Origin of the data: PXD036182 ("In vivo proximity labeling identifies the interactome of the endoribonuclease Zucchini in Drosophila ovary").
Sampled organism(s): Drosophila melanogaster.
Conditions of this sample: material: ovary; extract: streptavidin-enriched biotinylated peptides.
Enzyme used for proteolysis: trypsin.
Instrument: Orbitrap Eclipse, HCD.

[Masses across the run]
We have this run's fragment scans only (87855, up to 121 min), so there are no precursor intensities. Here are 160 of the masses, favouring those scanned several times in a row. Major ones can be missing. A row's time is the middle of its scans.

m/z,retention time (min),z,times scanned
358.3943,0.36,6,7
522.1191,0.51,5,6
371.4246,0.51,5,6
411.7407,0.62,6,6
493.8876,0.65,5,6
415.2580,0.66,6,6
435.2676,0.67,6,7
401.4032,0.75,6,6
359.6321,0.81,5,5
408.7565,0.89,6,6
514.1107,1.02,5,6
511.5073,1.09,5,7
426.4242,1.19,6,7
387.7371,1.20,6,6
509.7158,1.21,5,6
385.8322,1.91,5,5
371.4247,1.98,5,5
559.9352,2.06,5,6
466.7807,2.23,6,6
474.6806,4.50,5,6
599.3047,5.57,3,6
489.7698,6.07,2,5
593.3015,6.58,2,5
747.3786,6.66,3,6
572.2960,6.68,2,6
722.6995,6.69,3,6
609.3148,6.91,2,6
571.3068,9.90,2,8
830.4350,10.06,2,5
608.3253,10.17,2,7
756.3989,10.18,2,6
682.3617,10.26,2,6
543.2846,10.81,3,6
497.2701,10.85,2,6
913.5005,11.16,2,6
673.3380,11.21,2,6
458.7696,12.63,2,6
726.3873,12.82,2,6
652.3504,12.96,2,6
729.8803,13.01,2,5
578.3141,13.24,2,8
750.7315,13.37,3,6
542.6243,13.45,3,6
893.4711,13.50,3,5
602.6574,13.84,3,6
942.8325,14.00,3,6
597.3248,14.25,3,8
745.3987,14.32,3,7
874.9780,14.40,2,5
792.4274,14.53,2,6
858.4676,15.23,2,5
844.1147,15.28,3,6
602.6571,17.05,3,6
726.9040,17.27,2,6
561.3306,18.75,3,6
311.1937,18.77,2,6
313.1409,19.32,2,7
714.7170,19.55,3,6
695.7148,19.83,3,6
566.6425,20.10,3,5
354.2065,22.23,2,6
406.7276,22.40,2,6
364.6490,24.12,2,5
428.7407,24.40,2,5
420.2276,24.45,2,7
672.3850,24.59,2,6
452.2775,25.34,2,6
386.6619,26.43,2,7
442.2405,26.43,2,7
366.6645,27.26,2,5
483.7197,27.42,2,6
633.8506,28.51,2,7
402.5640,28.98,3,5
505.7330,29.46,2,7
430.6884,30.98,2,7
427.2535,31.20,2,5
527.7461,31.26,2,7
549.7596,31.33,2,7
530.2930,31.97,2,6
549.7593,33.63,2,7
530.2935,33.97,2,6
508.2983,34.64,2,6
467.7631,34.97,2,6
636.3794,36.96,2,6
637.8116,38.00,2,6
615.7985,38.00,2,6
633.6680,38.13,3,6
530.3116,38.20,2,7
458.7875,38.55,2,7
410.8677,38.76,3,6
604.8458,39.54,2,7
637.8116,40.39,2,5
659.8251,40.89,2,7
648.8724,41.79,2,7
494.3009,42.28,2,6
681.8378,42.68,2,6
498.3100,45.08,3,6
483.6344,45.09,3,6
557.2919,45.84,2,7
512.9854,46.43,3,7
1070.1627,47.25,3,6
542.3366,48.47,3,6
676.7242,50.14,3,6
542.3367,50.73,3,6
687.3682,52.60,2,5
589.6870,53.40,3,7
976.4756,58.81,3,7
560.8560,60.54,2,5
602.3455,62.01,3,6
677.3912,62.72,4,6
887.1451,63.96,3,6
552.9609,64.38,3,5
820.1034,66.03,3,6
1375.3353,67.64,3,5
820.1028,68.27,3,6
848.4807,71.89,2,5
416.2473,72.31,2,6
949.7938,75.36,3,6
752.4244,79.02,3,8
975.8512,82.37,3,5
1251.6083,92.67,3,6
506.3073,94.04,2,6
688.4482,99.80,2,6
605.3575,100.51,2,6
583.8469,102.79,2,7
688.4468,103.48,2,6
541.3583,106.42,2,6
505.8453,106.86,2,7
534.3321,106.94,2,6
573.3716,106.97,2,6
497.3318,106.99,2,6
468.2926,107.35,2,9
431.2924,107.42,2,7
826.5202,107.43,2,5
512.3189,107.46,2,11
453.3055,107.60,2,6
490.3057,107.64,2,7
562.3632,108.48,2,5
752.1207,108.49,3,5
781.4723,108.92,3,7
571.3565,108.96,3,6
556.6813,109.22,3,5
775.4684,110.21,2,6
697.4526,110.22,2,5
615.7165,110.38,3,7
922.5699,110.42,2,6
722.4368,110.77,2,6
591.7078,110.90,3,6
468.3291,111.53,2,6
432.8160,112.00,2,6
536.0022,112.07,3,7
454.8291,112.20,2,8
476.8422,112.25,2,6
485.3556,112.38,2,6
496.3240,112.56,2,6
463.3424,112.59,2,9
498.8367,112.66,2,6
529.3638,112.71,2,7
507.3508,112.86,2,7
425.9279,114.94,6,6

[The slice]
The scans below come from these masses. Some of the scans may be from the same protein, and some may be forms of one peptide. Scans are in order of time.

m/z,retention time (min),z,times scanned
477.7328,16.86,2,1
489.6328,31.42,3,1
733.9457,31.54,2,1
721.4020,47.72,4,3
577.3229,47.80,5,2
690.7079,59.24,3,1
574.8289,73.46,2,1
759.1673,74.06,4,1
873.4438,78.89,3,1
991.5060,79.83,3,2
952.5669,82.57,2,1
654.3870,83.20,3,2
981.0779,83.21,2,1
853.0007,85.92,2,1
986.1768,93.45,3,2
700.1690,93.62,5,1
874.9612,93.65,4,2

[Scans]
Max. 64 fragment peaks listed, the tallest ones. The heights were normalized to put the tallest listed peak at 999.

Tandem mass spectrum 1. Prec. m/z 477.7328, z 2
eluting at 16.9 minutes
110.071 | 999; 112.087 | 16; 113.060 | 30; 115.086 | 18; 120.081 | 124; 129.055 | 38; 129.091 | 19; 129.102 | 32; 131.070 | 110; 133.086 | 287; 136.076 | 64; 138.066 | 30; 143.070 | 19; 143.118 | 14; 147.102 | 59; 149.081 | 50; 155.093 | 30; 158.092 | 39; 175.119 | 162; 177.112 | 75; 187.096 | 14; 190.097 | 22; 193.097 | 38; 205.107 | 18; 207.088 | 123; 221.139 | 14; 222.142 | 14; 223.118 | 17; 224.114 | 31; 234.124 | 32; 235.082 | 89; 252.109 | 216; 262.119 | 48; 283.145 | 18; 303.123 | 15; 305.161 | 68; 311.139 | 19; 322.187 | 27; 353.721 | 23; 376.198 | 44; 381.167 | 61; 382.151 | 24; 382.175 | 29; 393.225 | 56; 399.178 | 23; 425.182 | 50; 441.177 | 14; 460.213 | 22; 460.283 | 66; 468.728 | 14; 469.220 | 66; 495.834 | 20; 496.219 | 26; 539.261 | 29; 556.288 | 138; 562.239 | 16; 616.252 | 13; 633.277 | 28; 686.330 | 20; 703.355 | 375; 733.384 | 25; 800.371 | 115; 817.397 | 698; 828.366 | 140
Top candidate: HNFYAFR
Match confidence: 99%
From: Innexin inx2 (Inx2, Q9V427)
Annotated peaks:
y1 +R	175.119
y2 +F	322.187
y3 +A	393.225
y4 +Y	556.288
y5 +F	703.355
y6 +N	817.397
b2 +HN	252.109
b3 +F	399.178
b4 +Y	562.239
b5 +A	633.277
y1-NH3	158.092
y2-NH3	305.161
y3-NH3	376.198
y4-NH3	539.261
y5-NH3	686.330
y6-NH3	800.371
b2-NH3	235.082
b3-H2O	381.167
b3-NH3	382.151
b5-NH3	616.252
a2	224.114
prec-H2O(2+)	468.728
prec-NH3(2+)	469.220
internal-NF-CO	234.124
internal-NF	262.119
internal-FY-CO	283.145
internal-FY	311.139
internal-FYA	382.175
internal-NFY	425.182
internal-NFYA	496.219
imm H	110.071
imm R-NH3	112.087
imm F	120.081
imm Y	136.076

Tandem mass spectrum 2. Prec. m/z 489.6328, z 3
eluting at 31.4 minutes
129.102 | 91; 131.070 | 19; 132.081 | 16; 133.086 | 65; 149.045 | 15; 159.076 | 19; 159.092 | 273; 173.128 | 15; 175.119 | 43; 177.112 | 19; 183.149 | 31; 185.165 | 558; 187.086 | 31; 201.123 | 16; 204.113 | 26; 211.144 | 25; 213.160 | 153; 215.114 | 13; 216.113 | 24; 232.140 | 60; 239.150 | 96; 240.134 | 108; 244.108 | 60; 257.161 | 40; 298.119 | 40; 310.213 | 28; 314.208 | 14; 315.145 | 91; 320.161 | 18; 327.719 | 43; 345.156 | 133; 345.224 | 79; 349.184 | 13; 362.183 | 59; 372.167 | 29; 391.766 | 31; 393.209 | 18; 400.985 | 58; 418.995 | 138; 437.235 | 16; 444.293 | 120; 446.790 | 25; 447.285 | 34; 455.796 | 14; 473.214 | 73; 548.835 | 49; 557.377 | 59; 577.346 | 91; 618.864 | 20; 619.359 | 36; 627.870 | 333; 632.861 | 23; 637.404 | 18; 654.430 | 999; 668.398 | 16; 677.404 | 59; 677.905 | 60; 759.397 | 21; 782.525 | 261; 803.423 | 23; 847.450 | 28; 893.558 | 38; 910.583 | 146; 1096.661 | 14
Top candidate: LVTGWQKPIVIGR
Match confidence: 99%
From: Isocitrate dehydrogenase [NADP] (Idh, B7Z0E0)
Annotated peaks:
y1 +R	175.119
y2 +G	232.140
y3 +I	345.224
y4 +V	444.293
y5 +I	557.377
y6 +P	654.430
y6(2+)	327.719
y7 +K	782.525
y7(2+)	391.766
y8 +Q	910.583
y8(2+)	455.796
y9 +W	1096.661
y9(2+)	548.835
y10(2+) +G	577.346
y11(2+) +T	627.870
y12(2+) +V	677.404
b2 +LV	213.160
b3 +T	314.208
y2-NH3	215.114
y6-NH3	637.404
y8-NH3	893.558
y8-NH3(2+)	447.285
y11-H2O(2+)	618.864
y11-NH3(2+)	619.359
y12-H2O(2+)	668.398
a2	185.165
internal-TG	159.076
internal-VT-CO	173.128
internal-PI-CO	183.149
internal-VT	201.123
internal-PI	211.144
internal-GW-CO	216.113
internal-GW	244.108
internal-QK	257.161
internal-PIV	310.213
internal-WQ	315.145
internal-TGW	345.156
internal-GWQ	372.167
internal-TGWQ	473.214
imm W	159.092
y12(2+) M+1	677.905

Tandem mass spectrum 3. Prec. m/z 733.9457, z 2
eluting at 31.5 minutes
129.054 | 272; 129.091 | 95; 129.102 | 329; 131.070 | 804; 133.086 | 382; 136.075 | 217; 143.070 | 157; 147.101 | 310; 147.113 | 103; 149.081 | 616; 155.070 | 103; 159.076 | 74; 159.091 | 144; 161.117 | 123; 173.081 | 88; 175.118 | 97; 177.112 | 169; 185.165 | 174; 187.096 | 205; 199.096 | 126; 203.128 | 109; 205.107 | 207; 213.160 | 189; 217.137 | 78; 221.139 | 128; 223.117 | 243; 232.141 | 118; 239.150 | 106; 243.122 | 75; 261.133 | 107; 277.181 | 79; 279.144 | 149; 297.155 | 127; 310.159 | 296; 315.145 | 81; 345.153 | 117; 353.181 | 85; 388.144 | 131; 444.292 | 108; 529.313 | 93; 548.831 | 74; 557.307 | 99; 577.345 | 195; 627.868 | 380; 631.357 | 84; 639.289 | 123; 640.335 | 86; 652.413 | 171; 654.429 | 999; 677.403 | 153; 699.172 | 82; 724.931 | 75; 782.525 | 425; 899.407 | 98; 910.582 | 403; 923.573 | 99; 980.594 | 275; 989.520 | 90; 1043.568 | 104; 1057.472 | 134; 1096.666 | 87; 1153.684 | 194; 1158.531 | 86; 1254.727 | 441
Same neutral mass as scan 2, in a different charge state and at about the same time. Shared peaks include scan 2's y6, y7, y8, y9, y9(2+), y10(2+), y11(2+) and y12(2+).
Top candidate: LVTGWQKPIVIGR
Match confidence: 99%
From: Isocitrate dehydrogenase [NADP] (Idh, B7Z0E0)
Annotated peaks:
y1 +R	175.118
y2 +G	232.141
y4 +VI	444.292
y6 +PI	654.429
y7 +K	782.525
y8 +Q	910.582
y9 +W	1096.666
y9(2+)	548.831
y10 +G	1153.684
y10(2+)	577.345
y11 +T	1254.727
y11(2+)	627.868
y12(2+) +V	677.403
b2 +LV	213.160
b5 +TGW	557.307
a2	185.165
a5	529.313
internal-TGW	345.153
imm W	159.091

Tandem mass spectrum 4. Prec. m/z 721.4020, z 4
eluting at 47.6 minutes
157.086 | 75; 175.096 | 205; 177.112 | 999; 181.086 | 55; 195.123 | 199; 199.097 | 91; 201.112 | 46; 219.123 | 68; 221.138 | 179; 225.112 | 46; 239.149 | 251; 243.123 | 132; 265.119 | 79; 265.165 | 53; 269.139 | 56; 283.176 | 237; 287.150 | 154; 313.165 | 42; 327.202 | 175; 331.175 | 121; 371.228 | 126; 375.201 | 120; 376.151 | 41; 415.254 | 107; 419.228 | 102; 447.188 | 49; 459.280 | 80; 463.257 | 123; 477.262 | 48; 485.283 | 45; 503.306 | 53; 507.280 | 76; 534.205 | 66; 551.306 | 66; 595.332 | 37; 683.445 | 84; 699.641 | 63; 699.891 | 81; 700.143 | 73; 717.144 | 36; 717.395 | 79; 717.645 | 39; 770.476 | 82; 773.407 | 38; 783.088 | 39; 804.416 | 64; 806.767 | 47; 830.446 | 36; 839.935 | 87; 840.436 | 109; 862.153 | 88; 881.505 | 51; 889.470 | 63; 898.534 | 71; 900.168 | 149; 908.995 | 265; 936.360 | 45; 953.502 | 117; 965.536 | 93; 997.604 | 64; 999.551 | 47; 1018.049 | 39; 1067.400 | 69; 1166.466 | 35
Top candidate: SPNGTIRNILGGTVFREAIIC(+57.02)KNVPR
Match confidence: 90%
From: Isocitrate dehydrogenase [NADP] (Idh, B7Z0E0)
Annotated peaks:
y4	485.283
y6 +C(+57.02)K	773.407
y16(2+)	908.995
y17(2+) +L	965.536
y23(3+)	862.153
y24(3+) +N	900.168
y25(4+) +P	699.641
b8	840.436
b9(2+) +I	477.262
prec-NH3(4+)	717.144
y25(4+) M+1	699.891
y25(4+) M+2	700.143
prec-NH3(4+) M+1	717.395
prec-NH3(4+) M+2	717.645

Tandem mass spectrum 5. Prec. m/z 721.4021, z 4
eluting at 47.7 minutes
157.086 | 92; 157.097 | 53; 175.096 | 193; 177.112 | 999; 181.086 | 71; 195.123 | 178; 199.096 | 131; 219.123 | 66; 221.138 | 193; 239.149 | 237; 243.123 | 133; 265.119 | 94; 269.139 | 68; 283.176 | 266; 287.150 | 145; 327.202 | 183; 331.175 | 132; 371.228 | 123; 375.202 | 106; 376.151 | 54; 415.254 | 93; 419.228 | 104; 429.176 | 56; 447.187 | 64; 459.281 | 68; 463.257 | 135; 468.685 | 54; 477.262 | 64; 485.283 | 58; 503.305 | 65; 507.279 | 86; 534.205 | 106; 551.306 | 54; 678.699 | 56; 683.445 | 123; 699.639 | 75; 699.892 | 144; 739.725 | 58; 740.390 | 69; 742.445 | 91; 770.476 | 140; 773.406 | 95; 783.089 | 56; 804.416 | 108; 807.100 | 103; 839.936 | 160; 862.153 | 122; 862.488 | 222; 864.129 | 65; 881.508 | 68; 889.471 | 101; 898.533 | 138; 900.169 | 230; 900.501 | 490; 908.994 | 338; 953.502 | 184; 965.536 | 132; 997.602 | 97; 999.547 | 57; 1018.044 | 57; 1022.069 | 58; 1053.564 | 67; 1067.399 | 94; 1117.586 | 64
Same precursor as scan 4 and at about the same time. Shared peaks include that scan's b9(2+), y4, y6, y16(2+), y17(2+), y23(3+), y24(3+) and y25(4+).
Top candidate: SPNGTIRNILGGTVFREAIIC(+57.02)KNVPR
Match confidence: 90%
From: Isocitrate dehydrogenase [NADP] (Idh, B7Z0E0)
Annotated peaks:
y4	485.283
y6 +C(+57.02)K	773.406
y16(2+)	908.994
y17(2+) +L	965.536
y18(2+) +I	1022.069
y23(3+)	862.153
y24(3+) +N	900.169
y25(4+) +P	699.639
b9(2+)	477.262
a2	157.097
y25(4+) M+1	699.892
y23(3+) M+1	862.488
y24(3+) M+1	900.501

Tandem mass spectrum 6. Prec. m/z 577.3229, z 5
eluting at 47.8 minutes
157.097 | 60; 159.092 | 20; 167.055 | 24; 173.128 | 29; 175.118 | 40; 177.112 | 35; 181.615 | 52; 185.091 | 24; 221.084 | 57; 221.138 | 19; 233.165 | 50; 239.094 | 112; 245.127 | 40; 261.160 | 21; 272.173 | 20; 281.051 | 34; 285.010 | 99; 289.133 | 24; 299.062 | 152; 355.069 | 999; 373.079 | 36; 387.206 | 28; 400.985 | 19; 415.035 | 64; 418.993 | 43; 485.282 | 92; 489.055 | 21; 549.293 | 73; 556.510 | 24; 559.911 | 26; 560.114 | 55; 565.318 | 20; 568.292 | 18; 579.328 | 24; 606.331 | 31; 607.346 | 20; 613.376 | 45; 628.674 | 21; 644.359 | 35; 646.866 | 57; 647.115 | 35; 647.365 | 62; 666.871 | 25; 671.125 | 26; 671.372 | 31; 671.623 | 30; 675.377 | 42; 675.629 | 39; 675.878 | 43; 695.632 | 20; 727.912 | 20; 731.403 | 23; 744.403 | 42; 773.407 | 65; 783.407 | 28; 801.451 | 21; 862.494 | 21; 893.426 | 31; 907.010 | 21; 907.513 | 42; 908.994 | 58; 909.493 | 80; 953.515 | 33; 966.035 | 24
Same neutral mass as scan 4, at another charge and at about the same time. The peaks in common include scan 4's y4, y6 and y16(2+).
Top candidate: SPNGTIRNILGGTVFREAIIC(+57.02)KNVPR
Match confidence: 90%
From: Isocitrate dehydrogenase [NADP] (Idh, B7Z0E0)
Annotated peaks:
y1 +R	175.118
y2 +P	272.173
y4 +NV	485.282
y5 +K	613.376
y6 +C(+57.02)	773.407
y6(2+)	387.206
y13(2+)	801.451
y16(2+) +GGT	908.994
y16(3+)	606.331
y25(5+)	559.911
b2 +SP	185.091
b9	953.515
b18(3+)	628.674
a2	157.097
y25(5+) M+1	560.114
y16(2+) M+1	909.493

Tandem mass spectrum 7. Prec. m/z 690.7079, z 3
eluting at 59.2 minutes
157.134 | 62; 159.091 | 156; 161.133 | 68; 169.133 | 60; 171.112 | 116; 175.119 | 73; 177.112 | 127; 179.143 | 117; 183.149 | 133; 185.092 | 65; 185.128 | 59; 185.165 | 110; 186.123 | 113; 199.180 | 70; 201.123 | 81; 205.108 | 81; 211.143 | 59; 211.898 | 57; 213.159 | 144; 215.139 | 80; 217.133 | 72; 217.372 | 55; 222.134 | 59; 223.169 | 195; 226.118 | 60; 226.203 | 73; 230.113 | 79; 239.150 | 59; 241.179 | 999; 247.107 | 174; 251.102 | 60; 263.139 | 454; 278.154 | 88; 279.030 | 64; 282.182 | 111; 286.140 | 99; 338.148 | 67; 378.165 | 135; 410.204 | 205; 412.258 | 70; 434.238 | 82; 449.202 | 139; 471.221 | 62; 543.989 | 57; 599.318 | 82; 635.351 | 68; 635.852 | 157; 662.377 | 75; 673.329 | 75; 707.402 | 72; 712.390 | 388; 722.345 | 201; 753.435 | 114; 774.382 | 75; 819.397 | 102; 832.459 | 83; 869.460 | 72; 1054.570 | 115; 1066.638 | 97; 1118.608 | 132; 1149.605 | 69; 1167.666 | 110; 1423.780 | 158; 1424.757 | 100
Top candidate: AVDYVVPGPGKLTLTWK(+226.08)
Match confidence: 25%
Lower-ranked matches: AVDYVVPGPGK(+226.08)LTLTWK (10%); other (65%)
From: Isocitrate dehydrogenase [NADP] (Idh, B7Z0E0), if the peptide is right
Annotated peaks (top candidate):
y9(2+)	635.351
y11 +PG	1423.780
y11(2+)	712.390
b2 +AV	171.112
b3 +D	286.140
b4 +Y	449.202
imm W	159.091

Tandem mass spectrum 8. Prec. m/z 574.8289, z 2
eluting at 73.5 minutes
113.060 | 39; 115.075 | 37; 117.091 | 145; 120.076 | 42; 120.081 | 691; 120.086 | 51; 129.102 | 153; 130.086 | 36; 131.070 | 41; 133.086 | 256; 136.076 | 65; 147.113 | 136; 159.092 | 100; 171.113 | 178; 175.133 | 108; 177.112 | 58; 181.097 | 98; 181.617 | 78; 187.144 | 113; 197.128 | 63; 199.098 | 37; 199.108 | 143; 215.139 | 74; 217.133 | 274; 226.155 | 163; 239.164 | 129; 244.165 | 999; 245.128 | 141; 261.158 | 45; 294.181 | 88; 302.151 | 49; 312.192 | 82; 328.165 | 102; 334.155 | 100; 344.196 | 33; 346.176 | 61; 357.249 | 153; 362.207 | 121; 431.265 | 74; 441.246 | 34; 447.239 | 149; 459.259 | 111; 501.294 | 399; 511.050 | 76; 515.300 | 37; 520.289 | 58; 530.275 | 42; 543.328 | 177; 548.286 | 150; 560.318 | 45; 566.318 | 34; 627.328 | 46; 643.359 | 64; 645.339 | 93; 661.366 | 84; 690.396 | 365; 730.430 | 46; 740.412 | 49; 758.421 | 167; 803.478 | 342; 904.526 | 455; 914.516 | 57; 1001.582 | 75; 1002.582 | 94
Top candidate: FPTLFWLPK
Match confidence: 99%
From: Protein disulfide-isomerase (Q9TWZ1)
Annotated peaks:
y1 +K	147.113
y2 +P	244.165
y3 +L	357.249
y4 +W	543.328
y5 +F	690.396
y6 +L	803.478
y7 +T	904.526
y8 +P	1001.582
y8(2+)	501.294
b2 +FP	245.128
b3 +T	346.176
b4 +L	459.259
y1-H2O	129.102
y1-NH3	130.086
y2-H2O	226.155
b3-H2O	328.165
b4-H2O	441.246
a2	217.133
a4	431.265
prec-NH3(2+)	566.318
internal-PT-CO	171.113
internal-PT-H2O	181.097
internal-TL-CO	187.144
internal-TL-H2O	197.128
internal-PT	199.108
internal-TL	215.139
internal-LF	261.158
internal-PTL-H2O	294.181
internal-PTL	312.192
internal-FW	334.155
internal-TLF-H2O	344.196
internal-TLF	362.207
internal-LFW	447.239
internal-TLFW	548.286
internal-LFWL	560.318
internal-PTLFW	645.339
internal-PTLFWL	758.421
imm F	120.081
imm W	159.092
y8 M+1	1002.582

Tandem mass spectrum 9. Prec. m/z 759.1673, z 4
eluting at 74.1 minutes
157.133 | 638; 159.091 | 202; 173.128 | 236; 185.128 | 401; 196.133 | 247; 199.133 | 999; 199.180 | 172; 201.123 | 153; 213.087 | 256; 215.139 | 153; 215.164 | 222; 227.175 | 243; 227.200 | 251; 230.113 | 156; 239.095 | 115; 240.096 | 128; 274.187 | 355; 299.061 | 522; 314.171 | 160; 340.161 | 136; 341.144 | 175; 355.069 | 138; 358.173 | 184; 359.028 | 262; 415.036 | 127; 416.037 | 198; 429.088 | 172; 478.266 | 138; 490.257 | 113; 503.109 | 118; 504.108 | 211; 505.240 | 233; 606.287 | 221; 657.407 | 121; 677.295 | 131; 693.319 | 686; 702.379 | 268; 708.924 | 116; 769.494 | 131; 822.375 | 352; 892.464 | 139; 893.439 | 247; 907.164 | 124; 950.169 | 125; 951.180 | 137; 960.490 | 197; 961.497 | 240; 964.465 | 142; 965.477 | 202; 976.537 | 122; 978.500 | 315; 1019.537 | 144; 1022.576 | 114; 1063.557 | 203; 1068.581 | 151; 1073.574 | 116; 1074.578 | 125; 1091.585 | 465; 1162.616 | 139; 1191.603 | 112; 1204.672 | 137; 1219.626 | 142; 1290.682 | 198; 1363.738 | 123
Top candidate: AIELSAQLAVKEYNVAIGVLKGFNDDVR selected as M+1
Match confidence: 90%
From: MICOS complex subunit Mic60 (Mitofilin, P91928)
Annotated peaks:
y2 +VR	274.187
y7	822.375
y9 +LK	1063.557
y10 +V	1162.616
y11 +G	1219.626
y13(2+) +AI	702.379
y19(2+)	1068.581
y25(3+)	907.164
y26(3+) +E	950.169
b2 +AI	185.128
b3 +E	314.171
b19-H2O(2+)	976.537
a2	157.133

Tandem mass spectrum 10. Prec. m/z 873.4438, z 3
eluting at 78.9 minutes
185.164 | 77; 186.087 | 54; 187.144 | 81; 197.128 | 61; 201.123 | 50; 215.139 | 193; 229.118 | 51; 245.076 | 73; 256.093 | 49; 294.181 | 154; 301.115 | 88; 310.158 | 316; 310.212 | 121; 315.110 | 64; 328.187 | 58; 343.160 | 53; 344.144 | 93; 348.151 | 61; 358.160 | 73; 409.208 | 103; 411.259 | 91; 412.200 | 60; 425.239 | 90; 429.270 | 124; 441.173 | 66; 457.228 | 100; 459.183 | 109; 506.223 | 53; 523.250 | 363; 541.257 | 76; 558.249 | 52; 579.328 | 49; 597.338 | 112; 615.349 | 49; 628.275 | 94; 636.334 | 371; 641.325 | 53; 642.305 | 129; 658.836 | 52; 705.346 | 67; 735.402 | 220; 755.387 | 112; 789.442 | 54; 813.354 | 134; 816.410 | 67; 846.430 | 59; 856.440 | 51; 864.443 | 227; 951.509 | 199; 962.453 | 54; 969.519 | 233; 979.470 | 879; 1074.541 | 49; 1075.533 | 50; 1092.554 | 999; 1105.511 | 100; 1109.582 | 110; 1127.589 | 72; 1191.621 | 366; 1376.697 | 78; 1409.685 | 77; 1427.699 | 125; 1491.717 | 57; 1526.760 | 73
Top candidate: LTLTWK(+226.08)GTDGQVIDEVINDFK
Match confidence: 90%
From: Isocitrate dehydrogenase [NADP] (Idh, B7Z0E0)
Annotated peaks:
y2 +FK	294.181
y3 +D	409.208
y4 +N	523.250
y5 +I	636.334
y6 +V	735.402
y7 +E	864.443
y8 +D	979.470
y9 +I	1092.554
y10 +V	1191.621
y12 +GQ	1376.697
y13 +D	1491.717
b2 +LT	215.139
b4 +LT	429.270
b5 +W	615.349
b6 +K(+226.08)	969.519
b8 +GT	1127.589
b11 +DGQ	1427.699
b12 +V	1526.760
y4-NH3	506.223
y5-NH3(2+)	310.158
y7-H2O	846.430
y8-NH3	962.453
y9-H2O	1074.541
y9-NH3	1075.533
b2-H2O	197.128
b3-H2O	310.212
b4-H2O	411.259
b5-H2O	597.338
b6-H2O	951.509
b8-H2O	1109.582
b11-H2O	1409.685
b11-H2O(2+)	705.346
a2	187.144
internal-GQ	186.087
internal-ID-CO	201.123
internal-ID	229.118
internal-DE	245.076
internal-DGQ	301.115
internal-VID	328.187
internal-IND	343.160
internal-DEV	344.144
internal-IDE	358.160
internal-K(+226.08)G	412.200
internal-VIDE	457.228
internal-WK(+226.08)	541.257
internal-K(+226.08)GTD	628.275
internal-TWK(+226.08)	642.305
internal-LTWK(+226.08)	755.387

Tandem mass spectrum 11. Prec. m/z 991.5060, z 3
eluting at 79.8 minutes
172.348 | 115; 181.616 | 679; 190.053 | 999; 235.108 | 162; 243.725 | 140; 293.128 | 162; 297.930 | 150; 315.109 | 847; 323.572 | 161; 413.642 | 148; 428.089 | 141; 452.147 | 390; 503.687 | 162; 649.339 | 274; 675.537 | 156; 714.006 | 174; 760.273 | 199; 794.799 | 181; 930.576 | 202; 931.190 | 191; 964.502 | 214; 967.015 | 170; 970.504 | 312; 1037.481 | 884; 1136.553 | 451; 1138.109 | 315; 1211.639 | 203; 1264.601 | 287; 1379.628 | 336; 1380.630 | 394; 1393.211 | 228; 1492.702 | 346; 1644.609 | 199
Top candidate: (+42.01)-M(+15.99)FDVFGSVKGLLKIDQVC(+57.02)IDNNVFR
Match confidence: 90%
From: Innexin inx2 (Inx2, Q9V427)
Annotated peaks:
y5	649.339
y8 +C(+57.02)ID	1037.481
y9 +V	1136.553
y10 +Q	1264.601
y11 +D	1379.628
y12 +I	1492.702
y20(2+)	1138.109
y21(2+) +F	1211.639
b1 +(+42.01)-M(+15.99)	190.053
b3 +FD	452.147
y11 M+1	1380.630

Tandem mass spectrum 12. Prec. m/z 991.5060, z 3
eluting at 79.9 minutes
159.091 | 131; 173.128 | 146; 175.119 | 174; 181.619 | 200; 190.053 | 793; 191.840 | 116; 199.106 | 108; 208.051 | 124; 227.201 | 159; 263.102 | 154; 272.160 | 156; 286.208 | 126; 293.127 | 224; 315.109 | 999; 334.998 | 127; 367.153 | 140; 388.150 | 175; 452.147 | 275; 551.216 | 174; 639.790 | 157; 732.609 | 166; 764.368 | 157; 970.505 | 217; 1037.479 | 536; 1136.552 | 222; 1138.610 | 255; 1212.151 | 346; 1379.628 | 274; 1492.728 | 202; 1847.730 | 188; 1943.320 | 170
The same precursor as scan 11 and at about the same time. The peaks in common include that scan's b1, b3, y8, y9, y11 and y12.
Top candidate: (+42.01)-M(+15.99)FDVFGSVKGLLKIDQVC(+57.02)IDNNVFR
Match confidence: 90%
From: Innexin inx2 (Inx2, Q9V427)
Annotated peaks:
y1 +R	175.119
y6	764.368
y8 +C(+57.02)I	1037.479
y9 +V	1136.552
y11 +DQ	1379.628
y12 +I	1492.728
b1 +(+42.01)-M(+15.99)	190.053
b3 +FD	452.147
b4 +V	551.216
b3-CH4SO	388.150

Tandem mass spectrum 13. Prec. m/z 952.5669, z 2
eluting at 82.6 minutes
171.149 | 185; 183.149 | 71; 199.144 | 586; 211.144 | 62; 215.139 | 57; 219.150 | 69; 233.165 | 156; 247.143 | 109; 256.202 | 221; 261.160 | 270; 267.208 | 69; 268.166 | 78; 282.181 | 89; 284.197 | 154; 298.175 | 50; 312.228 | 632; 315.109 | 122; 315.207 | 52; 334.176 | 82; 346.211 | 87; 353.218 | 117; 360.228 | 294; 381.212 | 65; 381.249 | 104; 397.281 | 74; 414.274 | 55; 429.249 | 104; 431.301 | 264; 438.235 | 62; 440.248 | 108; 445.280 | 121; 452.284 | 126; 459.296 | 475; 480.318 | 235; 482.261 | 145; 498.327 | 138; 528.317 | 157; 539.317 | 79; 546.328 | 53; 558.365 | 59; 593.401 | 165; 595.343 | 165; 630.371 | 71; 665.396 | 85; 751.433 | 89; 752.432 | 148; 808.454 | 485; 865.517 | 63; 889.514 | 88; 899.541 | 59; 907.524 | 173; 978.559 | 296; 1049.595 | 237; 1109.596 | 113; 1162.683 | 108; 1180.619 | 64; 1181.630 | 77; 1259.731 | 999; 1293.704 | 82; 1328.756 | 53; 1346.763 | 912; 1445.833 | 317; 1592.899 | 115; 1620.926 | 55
Top candidate: VVLFVSPLAAVGGVITYAK
Match confidence: 99%
From: MICOS complex subunit Mic60 (Mitofilin, P91928)
Annotated peaks:
y3 +YAK	381.212
y4 +T	482.261
y5 +I	595.343
y7 +GV	751.433
y8 +G	808.454
y9 +V	907.524
y10 +A	978.559
y11 +A	1049.595
y12 +L	1162.683
y13 +P	1259.731
y13(2+)	630.371
y14 +S	1346.763
y15 +V	1445.833
y16 +F	1592.899
b2 +VV	199.144
b3 +L	312.228
b4 +F	459.296
b5 +V	558.365
y9-H2O	889.514
y14-H2O	1328.756
a2	171.149
a4	431.301
internal-PL-CO	183.149
internal-PL	211.144
internal-IT	215.139
internal-FV-CO	219.150
internal-LF-CO	233.165
internal-FV	247.143
internal-LF	261.160
internal-PLA	282.181
internal-SPL	298.175
internal-FVS	334.176
internal-PLAA	353.218
internal-VLF	360.228
internal-PLAAV	452.284

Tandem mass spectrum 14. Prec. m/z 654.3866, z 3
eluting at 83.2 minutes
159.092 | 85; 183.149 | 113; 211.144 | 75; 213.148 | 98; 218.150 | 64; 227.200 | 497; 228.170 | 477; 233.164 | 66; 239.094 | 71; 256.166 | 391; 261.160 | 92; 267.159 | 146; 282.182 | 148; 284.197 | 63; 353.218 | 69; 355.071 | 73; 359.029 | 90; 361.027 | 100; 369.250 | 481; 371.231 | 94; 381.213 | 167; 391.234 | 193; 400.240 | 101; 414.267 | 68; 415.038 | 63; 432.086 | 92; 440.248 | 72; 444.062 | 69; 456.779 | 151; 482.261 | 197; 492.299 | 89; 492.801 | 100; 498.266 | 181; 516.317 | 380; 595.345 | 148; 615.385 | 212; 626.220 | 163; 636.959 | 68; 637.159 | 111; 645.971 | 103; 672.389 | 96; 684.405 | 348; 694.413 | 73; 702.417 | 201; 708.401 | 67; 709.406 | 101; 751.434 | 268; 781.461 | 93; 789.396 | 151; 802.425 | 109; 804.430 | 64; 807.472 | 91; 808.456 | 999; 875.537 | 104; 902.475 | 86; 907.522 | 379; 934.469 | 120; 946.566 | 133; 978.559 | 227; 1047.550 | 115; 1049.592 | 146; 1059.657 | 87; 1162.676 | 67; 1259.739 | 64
Compared with scan 13, this peptide measures about 57.02 Da heavier. The peaks in common include scan 13's y5, y7, y8, y9, y10, y11, y12 and y13. Moved by the same mass: scan 13's b2 to 256.166, b3 to 369.250, b4 to 516.317, b5 to 615.385.
Top candidate: (+57.02)-VVLFVSPLAAVGGVITYAK
Match confidence: 75%
Lower-ranked matches: other (25%)
From: MICOS complex subunit Mic60 (Mitofilin, P91928), if the peptide is right
Annotated peaks:
y2 +AK	218.150
y3 +Y	381.213
y4 +T	482.261
y5 +I	595.345
y6 +V	694.413
y7 +G	751.434
y8 +G	808.456
y9 +V	907.522
y10 +A	978.559
y11 +A	1049.592
y12 +L	1162.676
y13 +P	1259.739
b2 +(+57.02)-VV	256.166
b3 +L	369.250
b4 +F	516.317
b5 +V	615.385
b6 +S	702.417
b6-H2O	684.405
b7-H2O	781.461
a2	228.170
internal-PL-CO	183.149
internal-PL	211.144
internal-LF-CO	233.164
internal-LF	261.160
internal-PLA	282.182
internal-PLAA	353.218
internal-GVIT	371.231

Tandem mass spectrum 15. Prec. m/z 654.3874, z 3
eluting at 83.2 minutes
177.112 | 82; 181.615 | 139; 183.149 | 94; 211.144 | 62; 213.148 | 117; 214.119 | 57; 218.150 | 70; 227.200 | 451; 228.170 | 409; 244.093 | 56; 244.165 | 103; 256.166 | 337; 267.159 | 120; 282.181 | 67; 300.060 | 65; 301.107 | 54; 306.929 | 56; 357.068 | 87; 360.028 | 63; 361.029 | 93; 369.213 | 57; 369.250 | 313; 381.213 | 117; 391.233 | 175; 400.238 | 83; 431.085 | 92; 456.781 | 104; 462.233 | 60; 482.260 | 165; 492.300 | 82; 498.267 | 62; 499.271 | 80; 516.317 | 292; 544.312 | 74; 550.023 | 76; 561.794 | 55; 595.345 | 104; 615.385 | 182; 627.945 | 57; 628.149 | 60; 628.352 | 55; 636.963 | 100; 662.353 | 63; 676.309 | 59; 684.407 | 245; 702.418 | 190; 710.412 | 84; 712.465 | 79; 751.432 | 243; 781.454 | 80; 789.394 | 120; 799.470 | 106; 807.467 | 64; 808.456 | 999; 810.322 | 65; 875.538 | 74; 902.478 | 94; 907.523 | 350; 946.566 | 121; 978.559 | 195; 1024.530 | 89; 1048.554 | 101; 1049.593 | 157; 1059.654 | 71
Relative to scan 13, this peptide measures about 57.02 Da heavier. The peaks in common include scan 13's y3, y4, y5, y7, y8, y9, y10 and y11. Shifted by that mass: scan 13's b2 to 256.166, b3 to 369.250, b4 to 516.317, b5 to 615.385.
Top candidate: (+57.02)-VVLFVSPLAAVGGVITYAK
Match confidence: 70%
Lower-ranked matches: other (30%)
From: MICOS complex subunit Mic60 (Mitofilin, P91928), if the peptide is right
Annotated peaks:
y2 +AK	218.150
y3 +Y	381.213
y4 +T	482.260
y5 +I	595.345
y7 +GV	751.432
y8 +G	808.456
y9 +V	907.523
y10 +A	978.559
y11 +A	1049.593
b2 +(+57.02)-VV	256.166
b3 +L	369.250
b4 +F	516.317
b5 +V	615.385
b6 +S	702.418
b7 +P	799.470
b6-H2O	684.407
b7-H2O	781.454
a2	228.170
internal-PL-CO	183.149
internal-PL	211.144
internal-VGG	214.119
internal-PLA	282.181
internal-SPLA	369.213

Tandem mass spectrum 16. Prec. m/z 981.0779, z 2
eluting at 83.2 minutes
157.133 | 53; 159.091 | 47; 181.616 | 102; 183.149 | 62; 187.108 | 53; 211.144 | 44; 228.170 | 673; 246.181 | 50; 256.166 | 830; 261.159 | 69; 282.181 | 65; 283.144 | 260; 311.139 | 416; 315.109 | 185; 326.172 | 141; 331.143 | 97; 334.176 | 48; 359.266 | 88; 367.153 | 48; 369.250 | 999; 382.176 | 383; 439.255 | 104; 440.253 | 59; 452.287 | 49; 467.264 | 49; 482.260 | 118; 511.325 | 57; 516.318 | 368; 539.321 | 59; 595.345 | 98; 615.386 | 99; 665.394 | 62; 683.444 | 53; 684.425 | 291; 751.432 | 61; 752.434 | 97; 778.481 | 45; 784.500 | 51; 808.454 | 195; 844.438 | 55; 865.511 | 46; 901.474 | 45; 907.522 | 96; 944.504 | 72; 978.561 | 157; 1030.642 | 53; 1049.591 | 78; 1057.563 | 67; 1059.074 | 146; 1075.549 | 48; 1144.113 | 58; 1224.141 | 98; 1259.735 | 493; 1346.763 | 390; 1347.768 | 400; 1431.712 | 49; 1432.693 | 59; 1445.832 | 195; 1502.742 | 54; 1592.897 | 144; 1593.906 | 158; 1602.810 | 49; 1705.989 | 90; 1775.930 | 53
Against scan 13, the neutral mass is about 57.02 Da heavier. The peaks in common include scan 13's y8, y9, y10, y11, y13, y14, y15 and y16. Moved by the same mass: that scan's b2 to 256.166, b3 to 369.250, b4 to 516.318, b5 to 615.386.
Top candidate: (+57.02)-VVLFVSPLAAVGGVITYAK
Match confidence: 75%
Lower-ranked matches: other (25%)
From: MICOS complex subunit Mic60 (Mitofilin, P91928), if the peptide is right
Annotated peaks:
y4	482.260
y5 +I	595.345
y7 +GV	751.432
y8 +G	808.454
y9 +V	907.522
y10 +A	978.561
y11 +A	1049.591
y13 +PL	1259.735
y14 +S	1346.763
y15 +V	1445.832
y16 +F	1592.897
y17 +L	1705.989
b2 +(+57.02)-VV	256.166
b3 +L	369.250
b4 +F	516.318
b5 +V	615.386
a2	228.170
internal-PL-CO	183.149
internal-VS	187.108
internal-PL	211.144
internal-LF	261.159
internal-PLA	282.181
internal-FVS	334.176
internal-PLAAV	452.287
y14 M+1	1347.768
y16 M+1	1593.906

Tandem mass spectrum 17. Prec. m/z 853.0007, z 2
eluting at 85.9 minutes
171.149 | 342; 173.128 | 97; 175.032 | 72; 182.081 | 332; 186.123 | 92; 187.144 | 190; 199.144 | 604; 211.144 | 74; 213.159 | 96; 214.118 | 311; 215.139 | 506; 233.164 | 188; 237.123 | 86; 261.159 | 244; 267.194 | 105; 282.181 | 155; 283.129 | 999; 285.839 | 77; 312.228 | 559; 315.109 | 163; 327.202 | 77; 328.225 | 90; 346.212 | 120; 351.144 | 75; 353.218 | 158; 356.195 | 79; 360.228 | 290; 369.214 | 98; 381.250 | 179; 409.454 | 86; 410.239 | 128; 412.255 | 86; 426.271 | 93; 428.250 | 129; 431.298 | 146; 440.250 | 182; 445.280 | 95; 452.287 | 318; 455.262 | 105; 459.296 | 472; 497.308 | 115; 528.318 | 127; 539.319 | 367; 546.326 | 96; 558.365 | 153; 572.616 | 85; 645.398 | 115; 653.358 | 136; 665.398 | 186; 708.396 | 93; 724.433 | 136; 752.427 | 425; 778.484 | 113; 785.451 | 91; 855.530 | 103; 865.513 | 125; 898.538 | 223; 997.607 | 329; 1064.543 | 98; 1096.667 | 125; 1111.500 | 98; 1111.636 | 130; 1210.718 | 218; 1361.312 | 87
Relative to scan 13, the neutral mass is about 199.13 Da lighter. The peaks in common include that scan's b2, b3, b4 and b5. Shifted by that mass: scan 13's y3 to 182.081 (y1 here), y4 to 283.129 (y2 here), y9 to 708.396 (y7 here).
Top candidate: VVLFVSPLAAVGGVITY
Match confidence: 99%
From: MICOS complex subunit Mic60 (Mitofilin, P91928)
Annotated peaks:
y1 +Y	182.081
y2 +T	283.129
y7	708.396
b2 +VV	199.144
b3 +L	312.228
b4 +F	459.296
b5 +V	558.365
b6 +S	645.398
b8 +PL	855.530
b10 +AA	997.607
b11 +V	1096.667
b13 +GG	1210.718
b7-H2O	724.433
a2	171.149
a4	431.298
internal-VGG	214.118
internal-PLA	282.181
internal-GGVI	327.202
internal-PLAA	353.218
internal-VLF	360.228
internal-SPLA	369.214
internal-PLAAV	452.287

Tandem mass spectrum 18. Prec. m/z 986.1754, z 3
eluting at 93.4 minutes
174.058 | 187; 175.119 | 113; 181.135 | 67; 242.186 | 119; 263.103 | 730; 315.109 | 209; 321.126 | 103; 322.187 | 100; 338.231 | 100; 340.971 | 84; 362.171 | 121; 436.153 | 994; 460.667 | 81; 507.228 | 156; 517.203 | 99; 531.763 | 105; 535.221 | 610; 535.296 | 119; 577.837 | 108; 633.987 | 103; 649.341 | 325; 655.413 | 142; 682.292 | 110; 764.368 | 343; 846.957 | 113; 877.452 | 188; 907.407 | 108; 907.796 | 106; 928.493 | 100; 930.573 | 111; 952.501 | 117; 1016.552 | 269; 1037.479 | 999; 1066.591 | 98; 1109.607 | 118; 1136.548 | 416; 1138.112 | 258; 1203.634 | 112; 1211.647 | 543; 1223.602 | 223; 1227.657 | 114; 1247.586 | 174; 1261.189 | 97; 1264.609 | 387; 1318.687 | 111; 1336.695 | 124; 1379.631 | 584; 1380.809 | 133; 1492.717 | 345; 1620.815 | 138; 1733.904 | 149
Compared with scan 11, the neutral mass is about 15.99 Da lighter. Recurring here: that scan's y5, y8, y9, y10, y11, y12, y20(2+) and y21(2+). Moved by the same mass: scan 11's b1 to 174.058, b3 to 436.153.
Top candidate: (+42.01)-MFDVFGSVKGLLKIDQVC(+57.02)IDNNVFR
Match confidence: 99%
From: Innexin inx2 (Inx2, Q9V427)
Annotated peaks:
y1 +R	175.119
y2 +F	322.187
y4 +NV	535.296
y5 +N	649.341
y6 +D	764.368
y7 +I	877.452
y8 +C(+57.02)	1037.479
y9 +V	1136.548
y10 +Q	1264.609
y11 +D	1379.631
y12 +I	1492.717
y13 +K	1620.815
y14 +L	1733.904
y16(2+) +GL	952.501
y17(2+) +K	1016.552
y19(2+) +SV	1109.607
y20(2+) +G	1138.112
y21(2+) +F	1211.647
y22(2+) +V	1261.189
y23(2+) +D	1318.687
y24(3+) +F	928.493
b1 +(+42.01)-M	174.058
b2 +F	321.126
b3 +D	436.153
b4 +V	535.221
b5 +F	682.292
b11	1223.602
b12 +L	1336.695
b15(2+) +KID	846.957
y10-NH3	1247.586
b8-H2O	907.407
a4	507.228
internal-LK	242.186
internal-FD	263.103
internal-FDV	362.171

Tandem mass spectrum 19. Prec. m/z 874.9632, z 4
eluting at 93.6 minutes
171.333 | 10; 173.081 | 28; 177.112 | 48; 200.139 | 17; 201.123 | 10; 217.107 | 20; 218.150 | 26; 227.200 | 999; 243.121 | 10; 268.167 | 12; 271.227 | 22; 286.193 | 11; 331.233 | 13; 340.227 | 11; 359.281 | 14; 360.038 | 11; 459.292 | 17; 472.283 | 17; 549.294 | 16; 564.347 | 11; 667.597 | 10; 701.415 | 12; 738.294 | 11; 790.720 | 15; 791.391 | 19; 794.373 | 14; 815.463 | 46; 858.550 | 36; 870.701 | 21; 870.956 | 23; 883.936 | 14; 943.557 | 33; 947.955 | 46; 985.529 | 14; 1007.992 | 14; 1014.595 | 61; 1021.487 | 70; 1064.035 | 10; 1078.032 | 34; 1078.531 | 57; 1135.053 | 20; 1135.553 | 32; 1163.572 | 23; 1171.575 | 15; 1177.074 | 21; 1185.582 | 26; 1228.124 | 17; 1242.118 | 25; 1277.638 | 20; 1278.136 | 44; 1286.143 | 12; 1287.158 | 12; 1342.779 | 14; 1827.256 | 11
Top candidate: GNINAVTRRDYQETFEFINTLAKNLEGALAK
Match confidence: 90%
From: Isocitrate dehydrogenase [NADP] (Idh, B7Z0E0)
Annotated peaks:
y2 +AK	218.150
y3 +L	331.233
y5 +GA	459.292
y7 +LE	701.415
y8 +N	815.463
y9 +K	943.557
y9(2+)	472.283
y10 +A	1014.595
y11(2+) +L	564.347
y13 +NT	1342.779
b10(2+)	549.294
b16(2+)	947.955
b17(2+) +F	1021.487
b18(2+) +I	1078.032
b19(2+) +N	1135.053
b20(2+) +T	1185.582
b20(3+)	790.720
b21(2+) +L	1242.118
b22(2+) +A	1277.638
y2-H2O	200.139
y2-NH3	201.123
b20-NH3(2+)	1177.074
prec-NH3(4+)	870.701
prec-NH3(4+) M+1	870.956
b18(2+) M+1	1078.531
b19(2+) M+1	1135.553
b22(2+) M+1	1278.136

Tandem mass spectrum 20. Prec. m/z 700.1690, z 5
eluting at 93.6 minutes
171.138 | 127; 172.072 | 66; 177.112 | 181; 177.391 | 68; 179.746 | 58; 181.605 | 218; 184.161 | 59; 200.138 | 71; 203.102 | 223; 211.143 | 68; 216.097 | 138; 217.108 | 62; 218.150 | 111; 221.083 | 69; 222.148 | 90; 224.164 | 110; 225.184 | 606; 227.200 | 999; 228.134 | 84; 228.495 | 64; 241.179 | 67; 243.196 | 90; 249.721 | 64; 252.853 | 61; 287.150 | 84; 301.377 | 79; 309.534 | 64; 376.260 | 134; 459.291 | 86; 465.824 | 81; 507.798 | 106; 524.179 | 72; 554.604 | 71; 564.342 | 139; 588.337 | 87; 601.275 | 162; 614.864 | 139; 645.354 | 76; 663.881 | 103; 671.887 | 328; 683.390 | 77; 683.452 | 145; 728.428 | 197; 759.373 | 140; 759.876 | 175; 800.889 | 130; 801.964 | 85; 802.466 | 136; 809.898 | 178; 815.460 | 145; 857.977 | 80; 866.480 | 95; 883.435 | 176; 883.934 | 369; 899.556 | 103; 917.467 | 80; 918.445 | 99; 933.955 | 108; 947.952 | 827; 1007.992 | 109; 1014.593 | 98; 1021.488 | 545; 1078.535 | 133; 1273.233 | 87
The same neutral mass as scan 19, in a different charge state and at about the same time. Shared peaks include that scan's b16(2+), b17(2+), y2, y5, y8, y10 and y11(2+).
Top candidate: GNINAVTRRDYQETFEFINTLAKNLEGALAK
Match confidence: 90%
From: Isocitrate dehydrogenase [NADP] (Idh, B7Z0E0)
Annotated peaks:
y2 +AK	218.150
y5 +GAL	459.291
y6 +E	588.337
y8 +NL	815.460
y10 +AK	1014.593
y10(2+)	507.798
y11(2+) +L	564.342
y12(2+) +T	614.864
y13(2+) +N	671.887
y14(2+) +I	728.428
y15(2+) +F	801.964
y16(2+) +E	866.480
b2 +GN	172.072
b13(2+)	759.373
b14(2+) +T	809.898
b15(2+) +F	883.435
b16(2+) +E	947.952
b17(2+) +F	1021.488
y2-H2O	200.138
y16-NH3(2+)	857.977
b14-H2O(2+)	800.889
b13(2+) M+1	759.876
y15(2+) M+1	802.466
b15(2+) M+1	883.934

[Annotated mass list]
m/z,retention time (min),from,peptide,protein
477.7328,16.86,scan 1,HNFYAFR,Inx2
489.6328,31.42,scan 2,LVTGWQKPIVIGR,Idh
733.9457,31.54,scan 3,LVTGWQKPIVIGR,Idh
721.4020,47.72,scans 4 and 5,SPNGTIRNILGGTVFREAIIC(+57.02)KNVPR,Idh
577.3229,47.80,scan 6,SPNGTIRNILGGTVFREAIIC(+57.02)KNVPR,Idh
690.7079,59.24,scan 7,AVDYVVPGPGKLTLTWK(+226.08) (only a guess),"Idh, if the peptide is right"
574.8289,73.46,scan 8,FPTLFWLPK,Protein disulfide-isomerase (Q9TWZ1)
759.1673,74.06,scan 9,AIELSAQLAVKEYNVAIGVLKGFNDDVR selected as M+1,Mitofilin
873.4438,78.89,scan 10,LTLTWK(+226.08)GTDGQVIDEVINDFK,Idh
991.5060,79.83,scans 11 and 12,(+42.01)-M(+15.99)FDVFGSVKGLLKIDQVC(+57.02)IDNNVFR,Inx2
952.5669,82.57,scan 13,VVLFVSPLAAVGGVITYAK,Mitofilin
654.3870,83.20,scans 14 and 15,(+57.02)-VVLFVSPLAAVGGVITYAK (uncertain),"Mitofilin, if the peptide is right"
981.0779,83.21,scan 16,(+57.02)-VVLFVSPLAAVGGVITYAK (uncertain),"Mitofilin, if the peptide is right"
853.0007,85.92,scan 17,VVLFVSPLAAVGGVITY,Mitofilin
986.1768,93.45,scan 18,(+42.01)-MFDVFGSVKGLLKIDQVC(+57.02)IDNNVFR,Inx2
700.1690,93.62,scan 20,GNINAVTRRDYQETFEFINTLAKNLEGALAK,Idh
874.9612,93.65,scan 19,GNINAVTRRDYQETFEFINTLAKNLEGALAK,Idh

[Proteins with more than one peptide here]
- Scans 1, 11, 12 and 18: 2 peptides of Innexin inx2 (Inx2, Q9V427). These scans cover residues 1-25 and 173-179 of its 367 residues.
- Scans 2, 3, 4, 5, 6, 10, 19 and 20: 4 peptides of Isocitrate dehydrogenase [NADP] (Idh, B7Z0E0). These scans cover residues 157-195, 215-235 and 443-473 of its 479 residues. Scan 7 may belong here too.
- Scans 9, 13 and 17: 3 peptides of MICOS complex subunit Mic60 (Mitofilin, P91928). These scans cover residues 74-92 and 229-256 of its 739 residues. Scans 14, 15 and 16 may belong here too.